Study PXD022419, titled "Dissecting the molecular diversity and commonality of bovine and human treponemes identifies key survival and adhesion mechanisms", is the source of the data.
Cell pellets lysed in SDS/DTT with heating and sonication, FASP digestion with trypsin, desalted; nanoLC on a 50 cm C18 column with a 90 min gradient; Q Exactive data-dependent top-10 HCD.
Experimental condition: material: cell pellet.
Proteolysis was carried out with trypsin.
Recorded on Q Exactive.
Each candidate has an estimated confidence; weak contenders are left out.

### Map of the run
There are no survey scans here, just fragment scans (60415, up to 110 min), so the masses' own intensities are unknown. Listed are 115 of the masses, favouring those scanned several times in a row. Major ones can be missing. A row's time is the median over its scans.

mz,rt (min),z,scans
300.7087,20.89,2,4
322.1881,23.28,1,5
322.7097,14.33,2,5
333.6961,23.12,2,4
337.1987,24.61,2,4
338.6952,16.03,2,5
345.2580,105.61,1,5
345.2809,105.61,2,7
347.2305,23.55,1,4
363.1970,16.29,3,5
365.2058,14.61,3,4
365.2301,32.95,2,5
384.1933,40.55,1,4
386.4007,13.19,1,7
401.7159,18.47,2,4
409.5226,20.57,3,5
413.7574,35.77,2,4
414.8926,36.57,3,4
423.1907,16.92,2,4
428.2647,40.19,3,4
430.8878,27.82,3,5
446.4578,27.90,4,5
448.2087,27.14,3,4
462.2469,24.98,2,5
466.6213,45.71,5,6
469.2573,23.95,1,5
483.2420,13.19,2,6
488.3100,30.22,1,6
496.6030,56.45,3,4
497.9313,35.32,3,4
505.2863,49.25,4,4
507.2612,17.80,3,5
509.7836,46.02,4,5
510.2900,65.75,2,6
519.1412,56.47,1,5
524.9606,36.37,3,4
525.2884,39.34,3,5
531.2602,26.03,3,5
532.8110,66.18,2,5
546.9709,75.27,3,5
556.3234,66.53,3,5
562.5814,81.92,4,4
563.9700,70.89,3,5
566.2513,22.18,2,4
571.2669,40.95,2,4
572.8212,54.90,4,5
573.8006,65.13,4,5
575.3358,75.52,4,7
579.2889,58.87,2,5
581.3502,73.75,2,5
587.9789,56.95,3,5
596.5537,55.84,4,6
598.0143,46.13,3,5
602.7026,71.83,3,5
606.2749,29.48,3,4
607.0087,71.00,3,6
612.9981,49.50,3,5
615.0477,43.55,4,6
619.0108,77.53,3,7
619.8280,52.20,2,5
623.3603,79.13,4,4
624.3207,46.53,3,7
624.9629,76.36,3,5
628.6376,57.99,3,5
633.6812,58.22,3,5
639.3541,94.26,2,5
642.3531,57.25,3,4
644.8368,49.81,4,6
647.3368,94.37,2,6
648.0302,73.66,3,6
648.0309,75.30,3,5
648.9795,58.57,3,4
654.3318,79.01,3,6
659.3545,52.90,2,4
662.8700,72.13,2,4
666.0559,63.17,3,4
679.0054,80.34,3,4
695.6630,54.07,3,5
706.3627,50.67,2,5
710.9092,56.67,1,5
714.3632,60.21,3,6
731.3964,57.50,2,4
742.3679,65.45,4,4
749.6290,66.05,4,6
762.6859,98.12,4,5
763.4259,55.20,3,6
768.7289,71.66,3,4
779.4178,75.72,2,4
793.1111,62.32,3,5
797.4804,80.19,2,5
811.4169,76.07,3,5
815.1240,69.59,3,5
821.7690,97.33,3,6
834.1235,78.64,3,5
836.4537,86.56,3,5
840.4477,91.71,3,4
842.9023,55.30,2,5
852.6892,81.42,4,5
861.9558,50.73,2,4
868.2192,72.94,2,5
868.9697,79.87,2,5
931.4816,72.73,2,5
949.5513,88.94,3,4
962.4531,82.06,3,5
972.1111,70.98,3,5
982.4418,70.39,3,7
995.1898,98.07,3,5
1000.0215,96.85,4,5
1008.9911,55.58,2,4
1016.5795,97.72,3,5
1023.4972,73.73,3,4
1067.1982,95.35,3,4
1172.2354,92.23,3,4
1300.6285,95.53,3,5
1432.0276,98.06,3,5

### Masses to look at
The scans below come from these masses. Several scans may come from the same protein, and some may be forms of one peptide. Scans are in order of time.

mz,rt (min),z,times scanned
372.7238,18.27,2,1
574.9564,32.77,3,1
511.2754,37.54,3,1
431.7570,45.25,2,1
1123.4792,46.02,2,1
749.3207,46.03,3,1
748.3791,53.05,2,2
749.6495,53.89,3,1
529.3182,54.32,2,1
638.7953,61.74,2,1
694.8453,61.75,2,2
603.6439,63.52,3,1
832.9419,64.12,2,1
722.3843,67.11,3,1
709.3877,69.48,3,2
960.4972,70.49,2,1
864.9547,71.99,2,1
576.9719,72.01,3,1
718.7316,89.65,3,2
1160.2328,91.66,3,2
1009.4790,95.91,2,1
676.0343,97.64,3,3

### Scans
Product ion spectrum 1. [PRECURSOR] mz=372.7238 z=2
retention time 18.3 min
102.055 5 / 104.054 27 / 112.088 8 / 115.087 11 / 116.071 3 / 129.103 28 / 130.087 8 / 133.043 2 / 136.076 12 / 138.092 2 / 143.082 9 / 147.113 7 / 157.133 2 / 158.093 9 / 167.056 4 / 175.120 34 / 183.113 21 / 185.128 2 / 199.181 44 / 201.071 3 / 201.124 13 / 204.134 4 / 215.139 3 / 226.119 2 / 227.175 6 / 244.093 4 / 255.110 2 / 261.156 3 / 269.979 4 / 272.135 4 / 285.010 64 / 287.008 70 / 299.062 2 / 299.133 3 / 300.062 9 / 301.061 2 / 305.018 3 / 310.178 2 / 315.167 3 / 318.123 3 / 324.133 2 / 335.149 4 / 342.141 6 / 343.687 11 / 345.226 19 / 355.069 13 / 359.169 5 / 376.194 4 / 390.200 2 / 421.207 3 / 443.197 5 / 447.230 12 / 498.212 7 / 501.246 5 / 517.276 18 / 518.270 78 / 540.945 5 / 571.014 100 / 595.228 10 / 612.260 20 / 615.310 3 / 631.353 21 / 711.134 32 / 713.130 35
Top candidate: ILAASNR (confidence 90%)
Peak identities: 175.120 y1+; 376.194 y3+; 447.230 y4+; 518.270 y5+; 631.353 y6+; 227.175 b2+; 158.093 y1-NH3+; 272.135 y2-NH3+; 359.169 y3-NH3+; 501.246 y5-NH3+; 199.181 a2+; 112.088 imm(R-NH3)

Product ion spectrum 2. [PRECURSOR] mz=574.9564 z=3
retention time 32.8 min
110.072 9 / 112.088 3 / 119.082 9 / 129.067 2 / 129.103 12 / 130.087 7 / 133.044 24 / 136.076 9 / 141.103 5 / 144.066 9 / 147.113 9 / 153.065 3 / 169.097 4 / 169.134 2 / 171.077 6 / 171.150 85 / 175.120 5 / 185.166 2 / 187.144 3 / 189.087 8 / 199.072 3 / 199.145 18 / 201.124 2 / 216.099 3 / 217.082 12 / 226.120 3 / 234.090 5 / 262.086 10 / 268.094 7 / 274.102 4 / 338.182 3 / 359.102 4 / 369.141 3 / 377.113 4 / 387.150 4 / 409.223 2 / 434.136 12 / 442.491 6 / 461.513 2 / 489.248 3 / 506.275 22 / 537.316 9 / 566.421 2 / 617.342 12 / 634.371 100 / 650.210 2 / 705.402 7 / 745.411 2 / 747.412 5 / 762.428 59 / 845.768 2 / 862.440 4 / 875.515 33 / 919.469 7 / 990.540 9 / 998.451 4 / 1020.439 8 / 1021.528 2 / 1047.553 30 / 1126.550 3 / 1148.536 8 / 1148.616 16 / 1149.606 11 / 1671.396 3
Top candidate: VVDTC(+57.02)TGDLGAPAYRK (confidence 99%)
Peak identities: 147.113 y1+; 537.316 y4+; 634.371 y5+; 705.402 y6+; 762.428 y7+; 875.515 y8+; 990.540 y9+; 1047.553 y10+; 1148.616 y11+; 199.145 b2+; 129.103 y1-H2O+; 130.087 y1-NH3+; 617.342 y5-NH3+; 745.411 y7-NH3+; 171.150 a2+; 129.067 internal GA; 141.103 internal AP-CO; 169.097 internal AP; 189.087 internal DT-CO; 199.072 internal DT-H2O; 217.082 internal DT; 226.120 internal GAP; 234.090 internal TC(+57.02)-CO; 262.086 internal TC(+57.02); 274.102 internal TGD; 359.102 internal DTC(+57.02)-H2O; 377.113 internal DTC(+57.02); 434.136 internal C(+57.02)TGD; 112.088 imm(R-NH3); 133.044 imm(C(cam)); 136.076 imm(Y)

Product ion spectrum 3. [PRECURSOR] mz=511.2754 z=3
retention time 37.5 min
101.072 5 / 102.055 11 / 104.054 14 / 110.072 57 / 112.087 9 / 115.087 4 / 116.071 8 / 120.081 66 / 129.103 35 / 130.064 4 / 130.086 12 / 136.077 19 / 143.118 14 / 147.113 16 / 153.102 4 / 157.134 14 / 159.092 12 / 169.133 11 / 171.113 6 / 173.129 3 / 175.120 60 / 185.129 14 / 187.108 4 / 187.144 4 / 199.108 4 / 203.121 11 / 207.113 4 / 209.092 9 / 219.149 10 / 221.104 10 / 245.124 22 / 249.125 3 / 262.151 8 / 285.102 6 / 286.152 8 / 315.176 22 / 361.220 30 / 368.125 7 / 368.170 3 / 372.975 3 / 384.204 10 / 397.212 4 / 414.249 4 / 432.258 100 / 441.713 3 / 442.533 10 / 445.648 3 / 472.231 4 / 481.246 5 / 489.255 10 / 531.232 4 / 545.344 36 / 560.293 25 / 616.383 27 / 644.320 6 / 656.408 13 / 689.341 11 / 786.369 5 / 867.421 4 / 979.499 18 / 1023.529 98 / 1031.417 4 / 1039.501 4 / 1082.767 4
Top candidate: FVHM(+15.99)LNGTAIAVSR (confidence 99%)
Peak identities: 175.120 y1+; 262.151 y2+; 361.220 y3+; 432.258 y4+; 545.344 y5+; 616.383 y6+; 384.204 b3+; 531.232 b4+; 644.320 b5+; 245.124 y2-NH3+; 414.249 y4-H2O+; 219.149 a2+; 143.118 internal AV-CO; 157.134 internal AI-CO; 171.113 internal AV; 185.129 internal AI; 187.108 internal VS; 285.102 internal HM(+15.99); 104.054 imm(M); 110.072 imm(H); 112.087 imm(R-NH3); 120.081 imm(F)

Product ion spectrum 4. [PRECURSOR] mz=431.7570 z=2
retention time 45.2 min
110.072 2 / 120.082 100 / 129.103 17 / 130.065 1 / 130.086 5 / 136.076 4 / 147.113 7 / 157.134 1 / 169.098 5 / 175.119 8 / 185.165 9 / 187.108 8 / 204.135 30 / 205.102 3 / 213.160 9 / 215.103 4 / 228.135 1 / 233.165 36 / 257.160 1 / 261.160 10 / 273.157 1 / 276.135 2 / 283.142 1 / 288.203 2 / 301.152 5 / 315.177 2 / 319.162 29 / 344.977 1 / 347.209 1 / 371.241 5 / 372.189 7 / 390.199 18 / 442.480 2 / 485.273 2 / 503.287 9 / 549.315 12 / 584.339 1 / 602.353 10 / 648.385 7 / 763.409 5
Top candidate: FLVLAN(+0.98)GK (confidence 99%)
Peak identities: 147.113 y1+; 204.135 y2+; 319.162 y3+; 390.199 y4+; 503.287 y5+; 602.353 y6+; 261.160 b2+; 129.103 y1-H2O+; 130.086 y1-NH3+; 187.108 y2-NH3+; 301.152 y3-H2O+; 372.189 y4-H2O+; 233.165 a2+; 185.165 internal LV-CO; 213.160 internal LV; 120.082 imm(F)

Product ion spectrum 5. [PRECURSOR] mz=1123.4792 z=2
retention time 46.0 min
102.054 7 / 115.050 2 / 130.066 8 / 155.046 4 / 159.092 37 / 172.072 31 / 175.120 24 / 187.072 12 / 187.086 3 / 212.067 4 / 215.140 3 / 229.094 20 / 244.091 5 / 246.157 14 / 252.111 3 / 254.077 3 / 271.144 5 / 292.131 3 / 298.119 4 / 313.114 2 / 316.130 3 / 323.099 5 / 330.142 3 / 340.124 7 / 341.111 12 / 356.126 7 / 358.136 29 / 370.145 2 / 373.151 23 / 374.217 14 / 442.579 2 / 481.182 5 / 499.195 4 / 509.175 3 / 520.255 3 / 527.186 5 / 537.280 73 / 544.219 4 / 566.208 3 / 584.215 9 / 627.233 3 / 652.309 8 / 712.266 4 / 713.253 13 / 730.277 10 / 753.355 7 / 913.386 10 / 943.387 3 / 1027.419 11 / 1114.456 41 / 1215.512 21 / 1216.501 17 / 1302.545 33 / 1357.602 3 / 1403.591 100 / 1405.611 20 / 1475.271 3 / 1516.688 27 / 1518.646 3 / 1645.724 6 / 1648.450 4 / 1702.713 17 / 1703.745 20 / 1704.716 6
Top candidate: NGGEWGEITSTSNC(+57.02)TDYQAR (confidence 99%)
Peak identities: 175.120 y1+; 246.157 y2+; 374.217 y3+; 537.280 y4+; 652.309 y5+; 753.355 y6+; 913.386 y7+; 1027.419 y8+; 1114.456 y9+; 1215.512 y10+; 1302.545 y11+; 1403.591 y12+; 1516.688 y13+; 1645.724 y14+; 172.072 b2+; 229.094 b3+; 358.136 b4+; 544.219 b5+; 730.277 b7+; 520.255 y4-NH3+; 155.046 b2-NH3+; 212.067 b3-NH3+; 340.124 b4-H2O+; 341.111 b4-NH3+; 527.186 b5-NH3+; 584.215 b6-NH3+; 712.266 b7-H2O+; 713.253 b7-NH3+; 330.142 a4+; 115.050 internal GG; 187.072 internal GE; 215.140 internal IT; 292.131 internal YQ; 298.119 internal EW-H2O; 316.130 internal EW; 373.151 internal GEW; 102.054 imm(E); 159.092 imm(W)

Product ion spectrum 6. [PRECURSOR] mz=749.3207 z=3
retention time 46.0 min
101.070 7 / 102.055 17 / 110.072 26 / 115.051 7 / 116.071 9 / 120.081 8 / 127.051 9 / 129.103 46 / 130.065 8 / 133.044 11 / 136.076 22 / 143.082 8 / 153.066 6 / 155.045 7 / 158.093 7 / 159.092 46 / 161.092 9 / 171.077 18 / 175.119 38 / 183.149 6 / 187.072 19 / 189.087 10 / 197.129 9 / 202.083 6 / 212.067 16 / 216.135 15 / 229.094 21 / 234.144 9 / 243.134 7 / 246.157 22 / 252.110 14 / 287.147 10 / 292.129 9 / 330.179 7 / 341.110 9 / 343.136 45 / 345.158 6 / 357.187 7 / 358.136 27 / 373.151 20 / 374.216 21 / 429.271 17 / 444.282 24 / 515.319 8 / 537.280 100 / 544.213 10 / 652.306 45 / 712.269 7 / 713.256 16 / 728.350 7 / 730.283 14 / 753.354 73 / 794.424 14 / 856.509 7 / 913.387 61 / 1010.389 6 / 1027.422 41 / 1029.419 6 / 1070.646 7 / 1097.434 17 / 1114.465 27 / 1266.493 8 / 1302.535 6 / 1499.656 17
Same neutral mass as scan 5, in a different charge state and at about the same time. Shared peaks include scan 5's y3+, y4+, y5+, y6+, y7+, y8+, y9+ and y11+.
Top candidate: NGGEWGEITSTSNC(+57.02)TDYQAR (confidence 99%)
Peak identities: 175.119 y1+; 246.157 y2+; 374.216 y3+; 537.280 y4+; 652.306 y5+; 753.354 y6+; 913.387 y7+; 1027.422 y8+; 1114.465 y9+; 1302.535 y11+; 229.094 b3+; 358.136 b4+; 544.213 b5+; 730.283 b7+; 158.093 y1-NH3+; 357.187 y3-NH3+; 1097.434 y9-NH3+; 1499.656 y13-NH3+; 155.045 b2-NH3+; 212.067 b3-NH3+; 341.110 b4-NH3+; 712.269 b7-H2O+; 713.256 b7-NH3+; 115.051 internal GG; 161.092 internal TS-CO; 171.077 internal TS-H2O; 187.072 internal GE; 189.087 internal TS; 202.083 internal SN; 243.134 internal EI; 292.129 internal YQ; 373.151 internal GEW; 101.070 imm(Q); 102.055 imm(E); 133.044 imm(C(cam)); 136.076 imm(Y); 159.092 imm(W)
Likely also present: SKNVTILLDAPISK (2+, m/z 749.95): 216.135 b2+; 234.144 y2+; 330.179 b3+; 444.282 y4+; 515.319 y5+; 1070.646 y10+

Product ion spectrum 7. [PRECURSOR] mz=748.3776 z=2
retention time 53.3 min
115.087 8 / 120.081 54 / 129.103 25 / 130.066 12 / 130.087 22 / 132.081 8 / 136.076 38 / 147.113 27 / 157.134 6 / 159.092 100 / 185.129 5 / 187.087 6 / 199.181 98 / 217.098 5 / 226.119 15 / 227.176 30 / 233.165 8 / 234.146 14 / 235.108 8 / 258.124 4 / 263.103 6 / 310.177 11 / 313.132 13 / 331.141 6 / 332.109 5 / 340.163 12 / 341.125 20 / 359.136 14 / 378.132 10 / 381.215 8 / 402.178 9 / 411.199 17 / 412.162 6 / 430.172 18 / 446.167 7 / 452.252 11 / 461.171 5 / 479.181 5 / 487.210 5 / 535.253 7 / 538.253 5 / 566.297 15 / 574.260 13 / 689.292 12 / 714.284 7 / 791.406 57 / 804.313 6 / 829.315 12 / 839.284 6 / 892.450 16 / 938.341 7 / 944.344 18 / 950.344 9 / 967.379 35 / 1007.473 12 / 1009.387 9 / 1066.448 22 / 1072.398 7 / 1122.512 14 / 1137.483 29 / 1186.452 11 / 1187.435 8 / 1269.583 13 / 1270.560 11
Top candidate: IIFDDTPQNAFSK (confidence 99%)
Peak identities: 147.113 y1+; 234.146 y2+; 381.215 y3+; 452.252 y4+; 566.297 y5+; 791.406 y7+; 892.450 y8+; 1007.473 y9+; 1122.512 y10+; 1269.583 y11+; 227.176 b2+; 129.103 y1-H2O+; 130.087 y1-NH3+; 199.181 a2+; 332.109 internal DDT; 340.163 internal PQN; 378.132 internal FDD; 411.199 internal PQNA; 479.181 internal FDDT; 120.081 imm(F)

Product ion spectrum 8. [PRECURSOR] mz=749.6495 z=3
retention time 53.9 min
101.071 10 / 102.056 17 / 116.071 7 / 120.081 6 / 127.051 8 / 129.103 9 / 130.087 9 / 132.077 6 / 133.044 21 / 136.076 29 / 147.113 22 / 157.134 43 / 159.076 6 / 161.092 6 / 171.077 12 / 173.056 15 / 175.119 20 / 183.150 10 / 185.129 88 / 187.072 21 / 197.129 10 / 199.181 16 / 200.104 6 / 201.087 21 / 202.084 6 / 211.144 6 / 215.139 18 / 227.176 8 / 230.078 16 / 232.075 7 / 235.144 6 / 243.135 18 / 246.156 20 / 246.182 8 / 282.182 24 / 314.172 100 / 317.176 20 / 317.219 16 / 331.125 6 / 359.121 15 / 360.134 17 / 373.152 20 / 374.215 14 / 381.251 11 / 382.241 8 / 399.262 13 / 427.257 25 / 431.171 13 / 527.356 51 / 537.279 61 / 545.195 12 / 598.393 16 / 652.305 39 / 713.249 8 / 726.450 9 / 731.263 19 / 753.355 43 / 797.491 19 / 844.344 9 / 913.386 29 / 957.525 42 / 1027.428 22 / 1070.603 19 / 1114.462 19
Against scan 5, the neutral mass is about 0.98 Da heavier. Recurring here: that scan's y2+, y3+, y4+, y5+, y6+, y7+, y8+ and y9+. Shifted by that mass: that scan's b2+ to 173.056, b3+ to 230.078, b4+ to 359.121, b5+ to 545.195, b7+ to 731.263.
Top candidate: N(+0.98)GGEWGEITSTSNC(+57.02)TDYQAR (confidence 98%)
Peak identities: 175.119 y1+; 246.156 y2+; 374.215 y3+; 537.279 y4+; 652.305 y5+; 753.355 y6+; 913.386 y7+; 1027.428 y8+; 1114.462 y9+; 173.056 b2+; 230.078 b3+; 359.121 b4+; 545.195 b5+; 731.263 b7+; 844.344 b8+; 713.249 b7-H2O+; 202.084 a3+; 331.125 a4+; 373.152 internal GEW; 101.071 imm(Q); 102.056 imm(E); 133.044 imm(C(cam)); 136.076 imm(Y)

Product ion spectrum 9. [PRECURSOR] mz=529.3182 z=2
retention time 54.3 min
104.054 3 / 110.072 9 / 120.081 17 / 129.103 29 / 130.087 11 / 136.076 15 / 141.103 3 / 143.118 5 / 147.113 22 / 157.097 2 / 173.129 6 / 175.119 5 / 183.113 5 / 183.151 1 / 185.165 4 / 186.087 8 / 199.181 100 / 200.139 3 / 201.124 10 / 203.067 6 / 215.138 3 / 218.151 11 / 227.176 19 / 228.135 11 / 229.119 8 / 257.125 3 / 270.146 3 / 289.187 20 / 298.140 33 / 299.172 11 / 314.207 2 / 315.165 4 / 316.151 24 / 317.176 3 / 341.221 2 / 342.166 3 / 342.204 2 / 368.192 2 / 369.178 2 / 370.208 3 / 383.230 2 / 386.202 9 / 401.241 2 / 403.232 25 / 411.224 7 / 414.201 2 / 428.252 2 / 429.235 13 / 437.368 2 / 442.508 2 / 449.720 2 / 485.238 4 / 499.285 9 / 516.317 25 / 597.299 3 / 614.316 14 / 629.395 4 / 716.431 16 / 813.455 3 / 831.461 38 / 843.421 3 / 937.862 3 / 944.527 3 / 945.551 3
Top candidate: LLDSILNAAK (confidence 99%)
Peak identities: 147.113 y1+; 218.151 y2+; 289.187 y3+; 403.232 y4+; 516.317 y5+; 629.395 y6+; 716.431 y7+; 831.461 y8+; 227.176 b2+; 342.204 b3+; 429.235 b4+; 129.103 y1-H2O+; 130.087 y1-NH3+; 200.139 y2-H2O+; 201.124 y2-NH3+; 386.202 y4-NH3+; 499.285 y5-NH3+; 813.455 y8-H2O+; 411.224 b4-H2O+; 199.181 a2+; 314.207 a3+; 401.241 a4+; 186.087 internal NA; 203.067 internal DS; 228.135 internal LN; 229.119 internal LD; 257.125 internal NAA; 298.140 internal LDS-H2O; 299.172 internal LNA; 316.151 internal LDS; 341.221 internal ILN; 370.208 internal LNAA; 428.252 internal SILN

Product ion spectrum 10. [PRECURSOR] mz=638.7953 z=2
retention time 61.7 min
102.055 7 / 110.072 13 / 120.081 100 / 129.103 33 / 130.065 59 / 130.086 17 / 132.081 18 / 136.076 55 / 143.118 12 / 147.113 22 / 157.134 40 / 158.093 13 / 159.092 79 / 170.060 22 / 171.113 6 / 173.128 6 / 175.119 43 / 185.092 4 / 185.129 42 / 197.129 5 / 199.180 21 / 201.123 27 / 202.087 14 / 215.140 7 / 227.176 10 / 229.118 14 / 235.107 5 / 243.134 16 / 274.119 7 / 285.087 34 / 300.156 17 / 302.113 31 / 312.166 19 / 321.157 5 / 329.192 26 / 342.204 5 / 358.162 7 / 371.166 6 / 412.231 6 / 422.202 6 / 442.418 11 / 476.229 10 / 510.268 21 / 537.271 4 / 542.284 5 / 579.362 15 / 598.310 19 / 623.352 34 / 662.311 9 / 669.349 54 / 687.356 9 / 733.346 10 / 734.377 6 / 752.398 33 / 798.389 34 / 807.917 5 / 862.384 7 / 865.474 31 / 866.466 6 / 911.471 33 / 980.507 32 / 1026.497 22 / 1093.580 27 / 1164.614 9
Top candidate: WDLEAWM(+15.99)PGR (confidence 99%)
Peak identities: 175.119 y1+; 329.192 y3+; 476.229 y4+; 662.311 y5+; 733.346 y6+; 862.384 y7+; 302.113 b2+; 158.093 y1-NH3+; 312.166 y3-NH3+; 412.231 y4-CH4SO+; 598.310 y5-CH4SO+; 669.349 y6-CH4SO+; 798.389 y7-CH4SO+; 911.471 y8-CH4SO+; 1026.497 y9-CH4SO+; 274.119 a2+; 102.055 imm(E); 159.092 imm(W)
Likely also present: LALDLEIATYR (2+, m/z 639.36): 185.129 b2+; 510.268 y4+; 623.352 y5+; 752.398 y6+; 865.474 y7+; 980.507 y8+

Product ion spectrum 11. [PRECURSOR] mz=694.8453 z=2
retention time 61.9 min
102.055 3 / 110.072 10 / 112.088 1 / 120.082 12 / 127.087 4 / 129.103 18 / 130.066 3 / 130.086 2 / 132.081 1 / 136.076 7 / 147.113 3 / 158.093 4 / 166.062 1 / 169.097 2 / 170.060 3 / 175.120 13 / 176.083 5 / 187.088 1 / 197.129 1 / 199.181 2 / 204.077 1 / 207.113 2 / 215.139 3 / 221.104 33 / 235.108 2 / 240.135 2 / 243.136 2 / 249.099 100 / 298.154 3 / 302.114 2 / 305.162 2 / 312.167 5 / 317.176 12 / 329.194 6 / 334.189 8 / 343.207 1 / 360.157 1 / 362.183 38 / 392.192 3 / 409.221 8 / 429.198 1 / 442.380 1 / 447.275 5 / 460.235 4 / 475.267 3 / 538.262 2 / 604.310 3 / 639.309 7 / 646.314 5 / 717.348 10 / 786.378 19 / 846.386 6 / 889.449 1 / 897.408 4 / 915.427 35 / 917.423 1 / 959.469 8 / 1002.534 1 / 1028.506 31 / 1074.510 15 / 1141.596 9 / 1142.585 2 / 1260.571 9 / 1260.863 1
Top candidate: KWDLEAWMPGR (confidence 99%)
Peak identities: 175.120 y1+; 329.194 y3+; 460.235 y4+; 646.314 y5+; 717.348 y6+; 846.386 y7+; 959.469 y8+; 1074.510 y9+; 1260.571 y10+; 158.093 y1-NH3+; 312.167 y3-NH3+; 298.154 b2-NH3+; 102.055 imm(E); 112.088 imm(R-NH3)

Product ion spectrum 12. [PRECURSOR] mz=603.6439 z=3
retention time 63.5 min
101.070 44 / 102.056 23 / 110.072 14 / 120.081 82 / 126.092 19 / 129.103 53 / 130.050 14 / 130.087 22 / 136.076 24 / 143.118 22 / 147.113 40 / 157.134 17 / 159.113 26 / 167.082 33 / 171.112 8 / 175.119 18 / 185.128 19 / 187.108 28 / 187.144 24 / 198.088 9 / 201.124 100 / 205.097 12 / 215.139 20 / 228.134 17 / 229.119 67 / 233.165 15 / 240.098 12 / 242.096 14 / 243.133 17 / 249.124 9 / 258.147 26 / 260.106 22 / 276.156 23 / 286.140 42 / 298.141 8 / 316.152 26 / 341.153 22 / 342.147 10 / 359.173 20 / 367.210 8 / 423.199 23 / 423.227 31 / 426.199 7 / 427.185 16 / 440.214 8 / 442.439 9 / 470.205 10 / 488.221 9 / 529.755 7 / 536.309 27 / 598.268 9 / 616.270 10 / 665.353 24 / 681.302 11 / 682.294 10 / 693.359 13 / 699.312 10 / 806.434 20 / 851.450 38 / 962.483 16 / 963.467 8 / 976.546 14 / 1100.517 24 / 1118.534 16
Top candidate: QMVEQTLQSVELFEK (confidence 99%)
Peak identities: 147.113 y1+; 276.156 y2+; 423.227 y3+; 536.309 y4+; 665.353 y5+; 851.450 y7+; 260.106 b2+; 359.173 b3+; 488.221 b4+; 616.270 b5+; 129.103 y1-H2O+; 130.087 y1-NH3+; 258.147 y2-H2O+; 962.483 y8-NH3+; 242.096 b2-H2O+; 342.147 b3-NH3+; 470.205 b4-H2O+; 598.268 b5-H2O+; 699.312 b6-H2O+; 101.070 a1+; 298.141 internal SVE-H2O; 316.152 internal SVE; 102.056 imm(E); 120.081 imm(F)

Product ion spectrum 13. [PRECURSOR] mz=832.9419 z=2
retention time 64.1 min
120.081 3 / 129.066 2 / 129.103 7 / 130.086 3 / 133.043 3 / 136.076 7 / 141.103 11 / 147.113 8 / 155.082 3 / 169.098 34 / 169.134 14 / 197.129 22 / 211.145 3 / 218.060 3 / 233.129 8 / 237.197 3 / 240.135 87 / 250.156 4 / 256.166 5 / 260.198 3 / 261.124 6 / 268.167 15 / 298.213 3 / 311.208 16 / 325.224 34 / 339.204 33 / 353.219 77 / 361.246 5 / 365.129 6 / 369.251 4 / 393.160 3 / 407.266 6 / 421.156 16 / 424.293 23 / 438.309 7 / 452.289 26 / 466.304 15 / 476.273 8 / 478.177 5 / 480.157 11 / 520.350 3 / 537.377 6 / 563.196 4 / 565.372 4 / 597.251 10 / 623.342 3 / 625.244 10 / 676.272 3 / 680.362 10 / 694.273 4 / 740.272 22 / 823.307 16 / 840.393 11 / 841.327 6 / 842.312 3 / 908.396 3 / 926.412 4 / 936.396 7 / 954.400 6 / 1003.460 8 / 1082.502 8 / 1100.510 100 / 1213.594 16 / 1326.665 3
Top candidate: VPAALIPYC(+57.02)GFDTIK (confidence 99%)
Peak identities: 147.113 y1+; 260.198 y2+; 361.246 y3+; 476.273 y4+; 623.342 y5+; 680.362 y6+; 840.393 y7+; 1003.460 y8+; 1100.510 y9+; 1213.594 y10+; 197.129 b2+; 268.167 b3+; 339.204 b4+; 452.289 b5+; 565.372 b6+; 129.103 y1-H2O+; 130.086 y1-NH3+; 1082.502 y9-H2O+; 250.156 b3-H2O+; 169.134 a2+; 311.208 a4+; 424.293 a5+; 537.377 a6+; 240.135 internal PAA; 256.166 internal AAL; 298.213 internal ALI; 353.219 internal PAAL; 365.129 internal C(+57.02)GF; 369.251 internal AALI; 421.156 internal PYC(+57.02); 466.304 internal PAALI; 478.177 internal PYC(+57.02)G; 480.157 internal C(+57.02)GFD; 625.244 internal PYC(+57.02)GF; 740.272 internal PYC(+57.02)GFD; 120.081 imm(F); 133.043 imm(C(cam)); 136.076 imm(Y)

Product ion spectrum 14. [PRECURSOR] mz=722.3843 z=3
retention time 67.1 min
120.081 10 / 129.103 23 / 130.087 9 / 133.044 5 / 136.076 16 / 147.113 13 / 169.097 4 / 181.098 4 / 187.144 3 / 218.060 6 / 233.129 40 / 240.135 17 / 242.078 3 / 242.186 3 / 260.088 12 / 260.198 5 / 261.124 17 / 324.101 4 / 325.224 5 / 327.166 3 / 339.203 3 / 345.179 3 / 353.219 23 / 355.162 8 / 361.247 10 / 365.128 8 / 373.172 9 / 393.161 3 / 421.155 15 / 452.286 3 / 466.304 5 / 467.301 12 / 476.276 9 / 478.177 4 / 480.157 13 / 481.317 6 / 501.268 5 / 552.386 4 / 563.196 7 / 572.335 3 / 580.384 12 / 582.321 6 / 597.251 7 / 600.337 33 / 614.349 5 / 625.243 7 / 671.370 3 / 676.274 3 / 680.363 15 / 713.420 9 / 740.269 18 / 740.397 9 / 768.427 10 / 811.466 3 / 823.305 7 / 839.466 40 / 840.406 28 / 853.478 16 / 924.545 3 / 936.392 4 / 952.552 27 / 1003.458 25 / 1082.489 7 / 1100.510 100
Relative to scan 13, the neutral mass is about 500.26 Da heavier. Recurring here: scan 13's y1+, y2+, y3+, y4+, y6+, y8+ and y9+. Moved by the same mass: scan 13's b3+ to 768.427 (b8+ here), b4+ to 839.466 (b9+ here), b5+ to 952.552 (b10+ here).
Top candidate: DGSIKVPAALIPYC(+57.02)GFDTIK (confidence 99%)
Peak identities: 147.113 y1+; 260.198 y2+; 361.247 y3+; 476.276 y4+; 680.363 y6+; 1003.458 y8+; 1100.510 y9+; 260.088 b3+; 373.172 b4+; 501.268 b5+; 600.337 b6+; 768.427 b8+; 839.466 b9+; 952.552 b10+; 129.103 y1-H2O+; 130.087 y1-NH3+; 242.186 y2-H2O+; 242.078 b3-H2O+; 355.162 b4-H2O+; 582.321 b6-H2O+; 345.179 a4+; 811.466 a9+; 169.097 internal PA; 218.060 internal C(+57.02)G; 233.129 internal PY-CO; 240.135 internal PAA; 261.124 internal PY; 324.101 internal YC(+57.02); 325.224 internal KVP; 339.203 internal VPAA; 353.219 internal PAAL; 365.128 internal C(+57.02)GF; 421.155 internal PYC(+57.02); 466.304 internal PAALI; 478.177 internal PYC(+57.02)G; 480.157 internal C(+57.02)GFD; 625.243 internal PYC(+57.02)GF; 740.269 internal PYC(+57.02)GFD; 120.081 imm(F); 133.044 imm(C(cam)); 136.076 imm(Y)

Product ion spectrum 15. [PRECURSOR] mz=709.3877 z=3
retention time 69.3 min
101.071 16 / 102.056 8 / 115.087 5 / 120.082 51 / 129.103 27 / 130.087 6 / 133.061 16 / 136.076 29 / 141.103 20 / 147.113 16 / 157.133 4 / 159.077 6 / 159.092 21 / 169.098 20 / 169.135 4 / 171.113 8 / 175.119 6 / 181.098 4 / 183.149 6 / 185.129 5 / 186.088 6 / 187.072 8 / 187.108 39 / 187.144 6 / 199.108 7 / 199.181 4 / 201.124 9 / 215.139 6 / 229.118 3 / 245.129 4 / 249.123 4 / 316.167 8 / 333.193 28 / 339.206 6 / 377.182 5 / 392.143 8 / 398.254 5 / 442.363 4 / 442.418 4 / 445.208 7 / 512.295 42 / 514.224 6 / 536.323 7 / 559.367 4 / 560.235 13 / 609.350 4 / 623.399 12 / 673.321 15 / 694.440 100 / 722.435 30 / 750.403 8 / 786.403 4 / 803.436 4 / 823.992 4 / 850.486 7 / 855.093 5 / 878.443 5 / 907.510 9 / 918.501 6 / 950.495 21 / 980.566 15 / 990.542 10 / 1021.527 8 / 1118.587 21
Top candidate: AGLRNPLQGTPAFEDLLWK (confidence 99%)
Peak identities: 147.113 y1+; 333.193 y2+; 559.367 y4+; 803.436 y6+; 950.495 y7+; 1021.527 y8+; 1118.587 y9+; 398.254 b4+; 512.295 b5+; 609.350 b6+; 722.435 b7+; 850.486 b8+; 907.510 b9+; 129.103 y1-H2O+; 130.087 y1-NH3+; 316.167 y2-NH3+; 786.403 y6-NH3+; 750.403 y13-H2O++; 990.542 b10-H2O+; 101.071 a2+; 694.440 a7+; 141.103 internal PA-CO; 159.077 internal GT; 169.098 internal PA; 171.113 internal GL; 181.098 internal TP-H2O; 186.088 internal QG; 199.108 internal TP; 201.124 internal DL-CO; 229.118 internal DL; 339.206 internal PLQ; 392.143 internal FED; 445.208 internal PAFE; 560.235 internal PAFED; 673.321 internal PAFEDL; 102.056 imm(E); 120.082 imm(F); 159.092 imm(W)

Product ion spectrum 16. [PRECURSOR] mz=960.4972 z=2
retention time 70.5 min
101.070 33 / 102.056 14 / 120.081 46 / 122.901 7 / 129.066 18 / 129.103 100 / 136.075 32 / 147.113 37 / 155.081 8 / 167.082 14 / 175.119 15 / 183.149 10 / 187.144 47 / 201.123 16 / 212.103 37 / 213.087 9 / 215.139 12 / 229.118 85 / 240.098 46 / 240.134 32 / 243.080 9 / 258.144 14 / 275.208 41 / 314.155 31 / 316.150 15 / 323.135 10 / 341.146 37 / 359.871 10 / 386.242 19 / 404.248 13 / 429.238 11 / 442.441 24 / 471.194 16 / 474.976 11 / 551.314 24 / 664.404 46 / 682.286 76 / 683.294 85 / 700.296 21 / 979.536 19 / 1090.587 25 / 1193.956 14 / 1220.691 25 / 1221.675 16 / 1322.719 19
Top candidate: (-17.03)-QMVEQTLQSVELFEKK (confidence 99%)
Peak identities: 147.113 y1+; 275.208 y2+; 404.248 y3+; 551.314 y4+; 664.404 y5+; 979.536 y8+; 1220.691 y10+; 243.080 b2+; 471.194 b4+; 700.296 b6+; 129.103 y1-H2O+; 386.242 y3-H2O+; 1090.587 y9-NH3+; 682.286 b6-H2O+; 314.155 a3+; 316.150 internal SVE; 429.238 internal SVEL; 101.070 imm(Q); 102.056 imm(E); 120.081 imm(F)

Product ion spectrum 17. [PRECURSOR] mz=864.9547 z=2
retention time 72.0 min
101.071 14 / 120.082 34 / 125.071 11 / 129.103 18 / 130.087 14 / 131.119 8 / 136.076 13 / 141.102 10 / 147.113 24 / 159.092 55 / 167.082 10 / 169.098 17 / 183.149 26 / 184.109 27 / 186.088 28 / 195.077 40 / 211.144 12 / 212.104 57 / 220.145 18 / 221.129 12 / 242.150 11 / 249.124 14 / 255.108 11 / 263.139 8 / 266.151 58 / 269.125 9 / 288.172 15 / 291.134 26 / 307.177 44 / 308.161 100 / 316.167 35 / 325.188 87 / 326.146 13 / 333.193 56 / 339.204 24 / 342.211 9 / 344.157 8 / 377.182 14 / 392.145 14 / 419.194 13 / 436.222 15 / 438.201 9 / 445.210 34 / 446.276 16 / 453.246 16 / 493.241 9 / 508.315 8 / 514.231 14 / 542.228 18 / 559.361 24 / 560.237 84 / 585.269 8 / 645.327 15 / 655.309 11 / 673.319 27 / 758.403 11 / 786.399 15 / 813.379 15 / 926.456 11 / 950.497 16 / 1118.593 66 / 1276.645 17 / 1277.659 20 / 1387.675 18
Relative to scan 15, this peptide measures about 397.25 Da lighter. Shared peaks include that scan's y1+, y2+, y4+, y7+ and y9+. Shifted by that mass: that scan's b6+ to 212.104 (b2+ here), b7+ to 325.188 (b3+ here), b8+ to 453.246 (b4+ here).
Top candidate: NPLQGTPAFEDLLWK (confidence 99%)
Peak identities: 147.113 y1+; 333.193 y2+; 446.276 y3+; 559.361 y4+; 950.497 y7+; 1118.593 y9+; 1276.645 y11+; 212.104 b2+; 325.188 b3+; 453.246 b4+; 129.103 y1-H2O+; 130.087 y1-NH3+; 316.167 y2-NH3+; 786.399 y6-NH3+; 1387.675 y12-NH3+; 195.077 b2-NH3+; 307.177 b3-H2O+; 308.161 b3-NH3+; 436.222 b4-NH3+; 493.241 b5-NH3+; 184.109 a2+; 141.102 internal PA-CO; 169.098 internal PA; 183.149 internal PL-CO; 186.088 internal QG; 211.144 internal PL; 242.150 internal LQ; 339.204 internal PLQ; 392.145 internal FED; 445.210 internal PAFE; 560.237 internal PAFED; 673.319 internal PAFEDL; 101.071 imm(Q); 120.082 imm(F); 159.092 imm(W); 1277.659 y11+ isotope

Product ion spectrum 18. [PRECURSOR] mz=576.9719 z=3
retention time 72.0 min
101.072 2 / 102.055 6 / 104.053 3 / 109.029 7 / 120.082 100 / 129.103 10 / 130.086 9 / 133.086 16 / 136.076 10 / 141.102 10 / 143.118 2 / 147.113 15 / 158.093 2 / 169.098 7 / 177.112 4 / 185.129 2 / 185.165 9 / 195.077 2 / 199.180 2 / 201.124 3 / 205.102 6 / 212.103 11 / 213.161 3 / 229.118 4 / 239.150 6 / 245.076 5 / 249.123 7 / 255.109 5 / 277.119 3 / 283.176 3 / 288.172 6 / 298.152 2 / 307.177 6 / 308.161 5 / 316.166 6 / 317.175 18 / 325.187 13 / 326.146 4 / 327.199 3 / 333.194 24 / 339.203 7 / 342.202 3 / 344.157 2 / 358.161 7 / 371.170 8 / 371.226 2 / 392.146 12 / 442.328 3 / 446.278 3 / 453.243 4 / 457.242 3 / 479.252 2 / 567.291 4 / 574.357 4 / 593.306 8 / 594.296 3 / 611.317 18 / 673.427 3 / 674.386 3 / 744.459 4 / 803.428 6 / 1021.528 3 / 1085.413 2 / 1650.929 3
Same neutral mass as scan 17, at another charge and at about the same time. Shared peaks include that scan's b2+, b3+, b4+, y1+, y2+ and y3+.
Top candidate: NPLQGTPAFEDLLWK (confidence 99%)
Peak identities: 147.113 y1+; 333.194 y2+; 446.278 y3+; 674.386 y5+; 803.428 y6+; 1021.528 y8+; 212.103 b2+; 325.187 b3+; 453.243 b4+; 611.317 b6+; 129.103 y1-H2O+; 130.086 y1-NH3+; 316.166 y2-NH3+; 195.077 b2-NH3+; 307.177 b3-H2O+; 308.161 b3-NH3+; 593.306 b6-H2O+; 594.296 b6-NH3+; 141.102 internal PA-CO; 169.098 internal PA; 201.124 internal DL-CO; 229.118 internal DL; 245.076 internal ED; 249.123 internal FE-CO; 277.119 internal FE; 339.203 internal PLQ; 342.202 internal DLL; 358.161 internal EDL; 392.146 internal FED; 101.072 imm(Q); 102.055 imm(E); 120.082 imm(F)

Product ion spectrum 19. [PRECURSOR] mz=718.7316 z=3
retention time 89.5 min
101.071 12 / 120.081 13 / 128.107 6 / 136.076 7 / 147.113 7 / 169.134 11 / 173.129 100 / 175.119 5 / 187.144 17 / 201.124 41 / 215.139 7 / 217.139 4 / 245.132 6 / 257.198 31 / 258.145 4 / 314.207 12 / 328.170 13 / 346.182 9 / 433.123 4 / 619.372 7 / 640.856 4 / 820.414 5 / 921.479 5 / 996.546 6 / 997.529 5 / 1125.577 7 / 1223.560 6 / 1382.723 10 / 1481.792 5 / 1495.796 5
Top candidate: TVLMTILSGLETEFSGTVKK (confidence 90%)
Peak identities: 147.113 y1+; 619.372 y6+; 996.546 y9+; 1125.577 y10+; 1382.723 y13+; 1495.796 y14+; 201.124 b2+; 314.207 b3+; 257.198 y2-H2O+; 173.129 a2+; 187.144 internal TI-CO; 215.139 internal TI; 217.139 internal LM-CO; 245.132 internal LM; 258.145 internal LSG; 328.170 internal LMT-H2O; 346.182 internal LMT; 120.081 imm(F)

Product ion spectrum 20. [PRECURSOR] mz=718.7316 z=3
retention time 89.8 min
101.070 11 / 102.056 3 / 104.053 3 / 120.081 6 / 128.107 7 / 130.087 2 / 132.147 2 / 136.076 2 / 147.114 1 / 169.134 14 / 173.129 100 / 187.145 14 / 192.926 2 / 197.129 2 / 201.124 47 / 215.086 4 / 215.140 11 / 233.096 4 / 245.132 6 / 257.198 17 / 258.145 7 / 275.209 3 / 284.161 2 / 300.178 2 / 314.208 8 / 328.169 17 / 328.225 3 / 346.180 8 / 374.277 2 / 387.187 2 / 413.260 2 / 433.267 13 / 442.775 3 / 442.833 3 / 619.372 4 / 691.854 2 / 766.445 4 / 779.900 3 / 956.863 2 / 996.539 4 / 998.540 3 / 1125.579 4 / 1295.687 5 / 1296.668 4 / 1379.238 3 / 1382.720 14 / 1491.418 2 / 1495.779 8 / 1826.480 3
Same precursor as scan 19 and at about the same time. The peaks in common include scan 19's b2+, b3+, y1+, y6+, y9+, y10+ and y13+.
Top candidate: TVLMTILSGLETEFSGTVKK (confidence 99%)
Peak identities: 147.114 y1+; 275.209 y2+; 374.277 y3+; 619.372 y6+; 766.445 y7+; 996.539 y9+; 1125.579 y10+; 1295.687 y12+; 1382.720 y13+; 201.124 b2+; 314.208 b3+; 130.087 y1-NH3+; 257.198 y2-H2O+; 173.129 a2+; 187.145 internal TI-CO; 197.129 internal TI-H2O; 215.086 internal MT-H2O; 215.140 internal TI; 233.096 internal MT; 245.132 internal LM; 258.145 internal LSG; 328.169 internal LMT-H2O; 328.225 internal TIL; 346.180 internal LMT; 387.187 internal SGLE; 102.056 imm(E); 104.053 imm(M); 120.081 imm(F)

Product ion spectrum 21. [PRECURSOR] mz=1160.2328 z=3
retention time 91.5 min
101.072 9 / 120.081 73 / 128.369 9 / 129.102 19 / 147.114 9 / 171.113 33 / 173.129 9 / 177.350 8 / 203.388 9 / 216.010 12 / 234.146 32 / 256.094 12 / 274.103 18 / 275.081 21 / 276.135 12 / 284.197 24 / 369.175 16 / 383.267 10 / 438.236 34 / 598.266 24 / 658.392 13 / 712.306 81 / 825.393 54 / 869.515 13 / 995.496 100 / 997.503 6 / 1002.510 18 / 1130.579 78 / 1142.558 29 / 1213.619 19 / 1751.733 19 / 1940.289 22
Top candidate: IGLVFQSADAQILGDTVFDDC(+57.02)AFGLLNC(+57.02)GFSK (confidence 90%)
Peak identities: 147.114 y1+; 234.146 y2+; 438.236 y4+; 598.266 y5+; 712.306 y6+; 825.393 y7+; 995.496 y9+; 1142.558 y10+; 1213.619 y11+; 171.113 b2+; 284.197 b3+; 383.267 b4+; 658.392 b6+; 1002.510 b10+; 1130.579 b11+; 129.102 y1-H2O+; 256.094 internal SAD-H2O; 274.103 internal SAD; 275.081 internal NC(+57.02); 276.135 internal FQ; 101.072 imm(Q); 120.081 imm(F)

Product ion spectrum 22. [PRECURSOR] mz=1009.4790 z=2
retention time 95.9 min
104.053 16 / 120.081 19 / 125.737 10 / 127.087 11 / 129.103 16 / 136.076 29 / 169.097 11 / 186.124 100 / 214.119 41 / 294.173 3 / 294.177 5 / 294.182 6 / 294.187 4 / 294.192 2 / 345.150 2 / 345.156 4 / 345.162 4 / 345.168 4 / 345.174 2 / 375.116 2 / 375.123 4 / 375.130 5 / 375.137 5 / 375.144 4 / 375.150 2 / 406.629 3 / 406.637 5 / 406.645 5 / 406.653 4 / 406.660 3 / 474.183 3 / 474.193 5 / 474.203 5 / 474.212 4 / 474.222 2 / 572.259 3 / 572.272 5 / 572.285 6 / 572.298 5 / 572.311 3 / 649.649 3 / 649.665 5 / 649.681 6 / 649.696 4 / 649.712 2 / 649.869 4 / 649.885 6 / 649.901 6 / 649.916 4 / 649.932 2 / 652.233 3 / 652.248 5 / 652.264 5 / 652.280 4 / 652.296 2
Top candidate: NVMENLEAMGMLLDYFK (confidence 45%); none of these (confidence 55%)
Peak identities: 294.182 y2+; 572.272 y4+; 214.119 b2+; 345.156 b3+; 474.203 b4+; 129.103 y1-H2O+; 186.124 a2+; 375.137 internal MEN; 104.053 imm(M); 120.081 imm(F); 136.076 imm(Y)

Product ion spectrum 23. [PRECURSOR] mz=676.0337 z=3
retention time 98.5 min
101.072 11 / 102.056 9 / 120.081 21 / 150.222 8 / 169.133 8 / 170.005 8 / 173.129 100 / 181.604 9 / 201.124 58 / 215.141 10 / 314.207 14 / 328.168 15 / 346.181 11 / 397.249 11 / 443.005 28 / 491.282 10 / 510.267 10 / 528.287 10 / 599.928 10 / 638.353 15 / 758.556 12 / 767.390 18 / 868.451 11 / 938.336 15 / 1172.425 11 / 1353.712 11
Relative to scan 19, the neutral mass is about 128.09 Da lighter. The peaks in common include that scan's b2+ and b3+. Moved by the same mass: that scan's y6+ to 491.282 (y5+ here), y9+ to 868.451 (y8+ here).
Top candidate: TVLMTILSGLETEFSGTVK (confidence 90%)
Peak identities: 491.282 y5+; 638.353 y6+; 767.390 y7+; 868.451 y8+; 201.124 b2+; 314.207 b3+; 528.287 b5-H2O+; 173.129 a2+; 215.141 internal TI; 328.168 internal LMT-H2O; 346.181 internal LMT; 102.056 imm(E); 120.081 imm(F)

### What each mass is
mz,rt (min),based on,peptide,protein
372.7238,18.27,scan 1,ILAASNR,ABC transporter ATP-binding protein (A0A7H8VSK8)
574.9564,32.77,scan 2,VVDTC(+57.02)TGDLGAPAYRK,serS
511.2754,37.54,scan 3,FVHM(+15.99)LNGTAIAVSR,serS
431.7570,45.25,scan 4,FLVLAN(+0.98)GK,ABC transporter ATP-binding protein (A0A7H8VSK8)
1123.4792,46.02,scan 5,NGGEWGEITSTSNC(+57.02)TDYQAR,serS
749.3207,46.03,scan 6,NGGEWGEITSTSNC(+57.02)TDYQAR,serS
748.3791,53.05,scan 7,IIFDDTPQNAFSK,ABC transporter ATP-binding protein (A0A7H8VSK8)
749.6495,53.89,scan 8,N(+0.98)GGEWGEITSTSNC(+57.02)TDYQAR,serS
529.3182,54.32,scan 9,LLDSILNAAK,Flavodoxin-like domain-containing protein (A0A0B7GRI6)
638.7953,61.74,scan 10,WDLEAWM(+15.99)PGR,serS
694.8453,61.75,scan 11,KWDLEAWMPGR,serS
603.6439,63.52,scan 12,QMVEQTLQSVELFEK,ABC transporter ATP-binding protein (A0A7H8VSK8)
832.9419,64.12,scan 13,VPAALIPYC(+57.02)GFDTIK,serS
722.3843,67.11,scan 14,DGSIKVPAALIPYC(+57.02)GFDTIK,serS
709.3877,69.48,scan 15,AGLRNPLQGTPAFEDLLWK,ABC transporter ATP-binding protein (A0A7H8VSK8)
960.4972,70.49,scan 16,(-17.03)-QMVEQTLQSVELFEKK,ABC transporter ATP-binding protein (A0A7H8VSK8)
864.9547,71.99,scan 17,NPLQGTPAFEDLLWK,ABC transporter ATP-binding protein (A0A7H8VSK8)
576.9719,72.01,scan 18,NPLQGTPAFEDLLWK,ABC transporter ATP-binding protein (A0A7H8VSK8)
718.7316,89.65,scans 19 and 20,TVLMTILSGLETEFSGTVKK,ABC transporter ATP-binding protein (A0A7H8VSK8)
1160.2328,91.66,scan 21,IGLVFQSADAQILGDTVFDDC(+57.02)AFGLLNC(+57.02)GFSK,ABC transporter ATP-binding protein (A0A7H8VSK8)
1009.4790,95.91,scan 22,NVMENLEAMGMLLDYFK (only a guess),"Flavodoxin-like domain-containing protein (A0A0B7GRI6), if the peptide is right"
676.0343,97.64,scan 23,TVLMTILSGLETEFSGTVK,ABC transporter ATP-binding protein (A0A7H8VSK8)

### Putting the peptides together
- Scans 1, 4, 7, 12, 15, 16, 17, 18, 19, 20, 21 and 23: 10 peptides of ABC transporter ATP-binding protein (FUT82_14155, A0A7H8VSK8, Treponema phagedenis). These scans cover residues 45-64, 70-101, 106-121, 190-217 and 223-241 of its 241 residues.
- Scans 2, 3, 5, 6, 8, 10, 11, 13 and 14: 7 peptides of Serine--tRNA ligase (serS, A0A0B7GRK3, Treponema phagedenis). These scans cover residues 321-366, 381-394 and 407-426 of its 429 residues.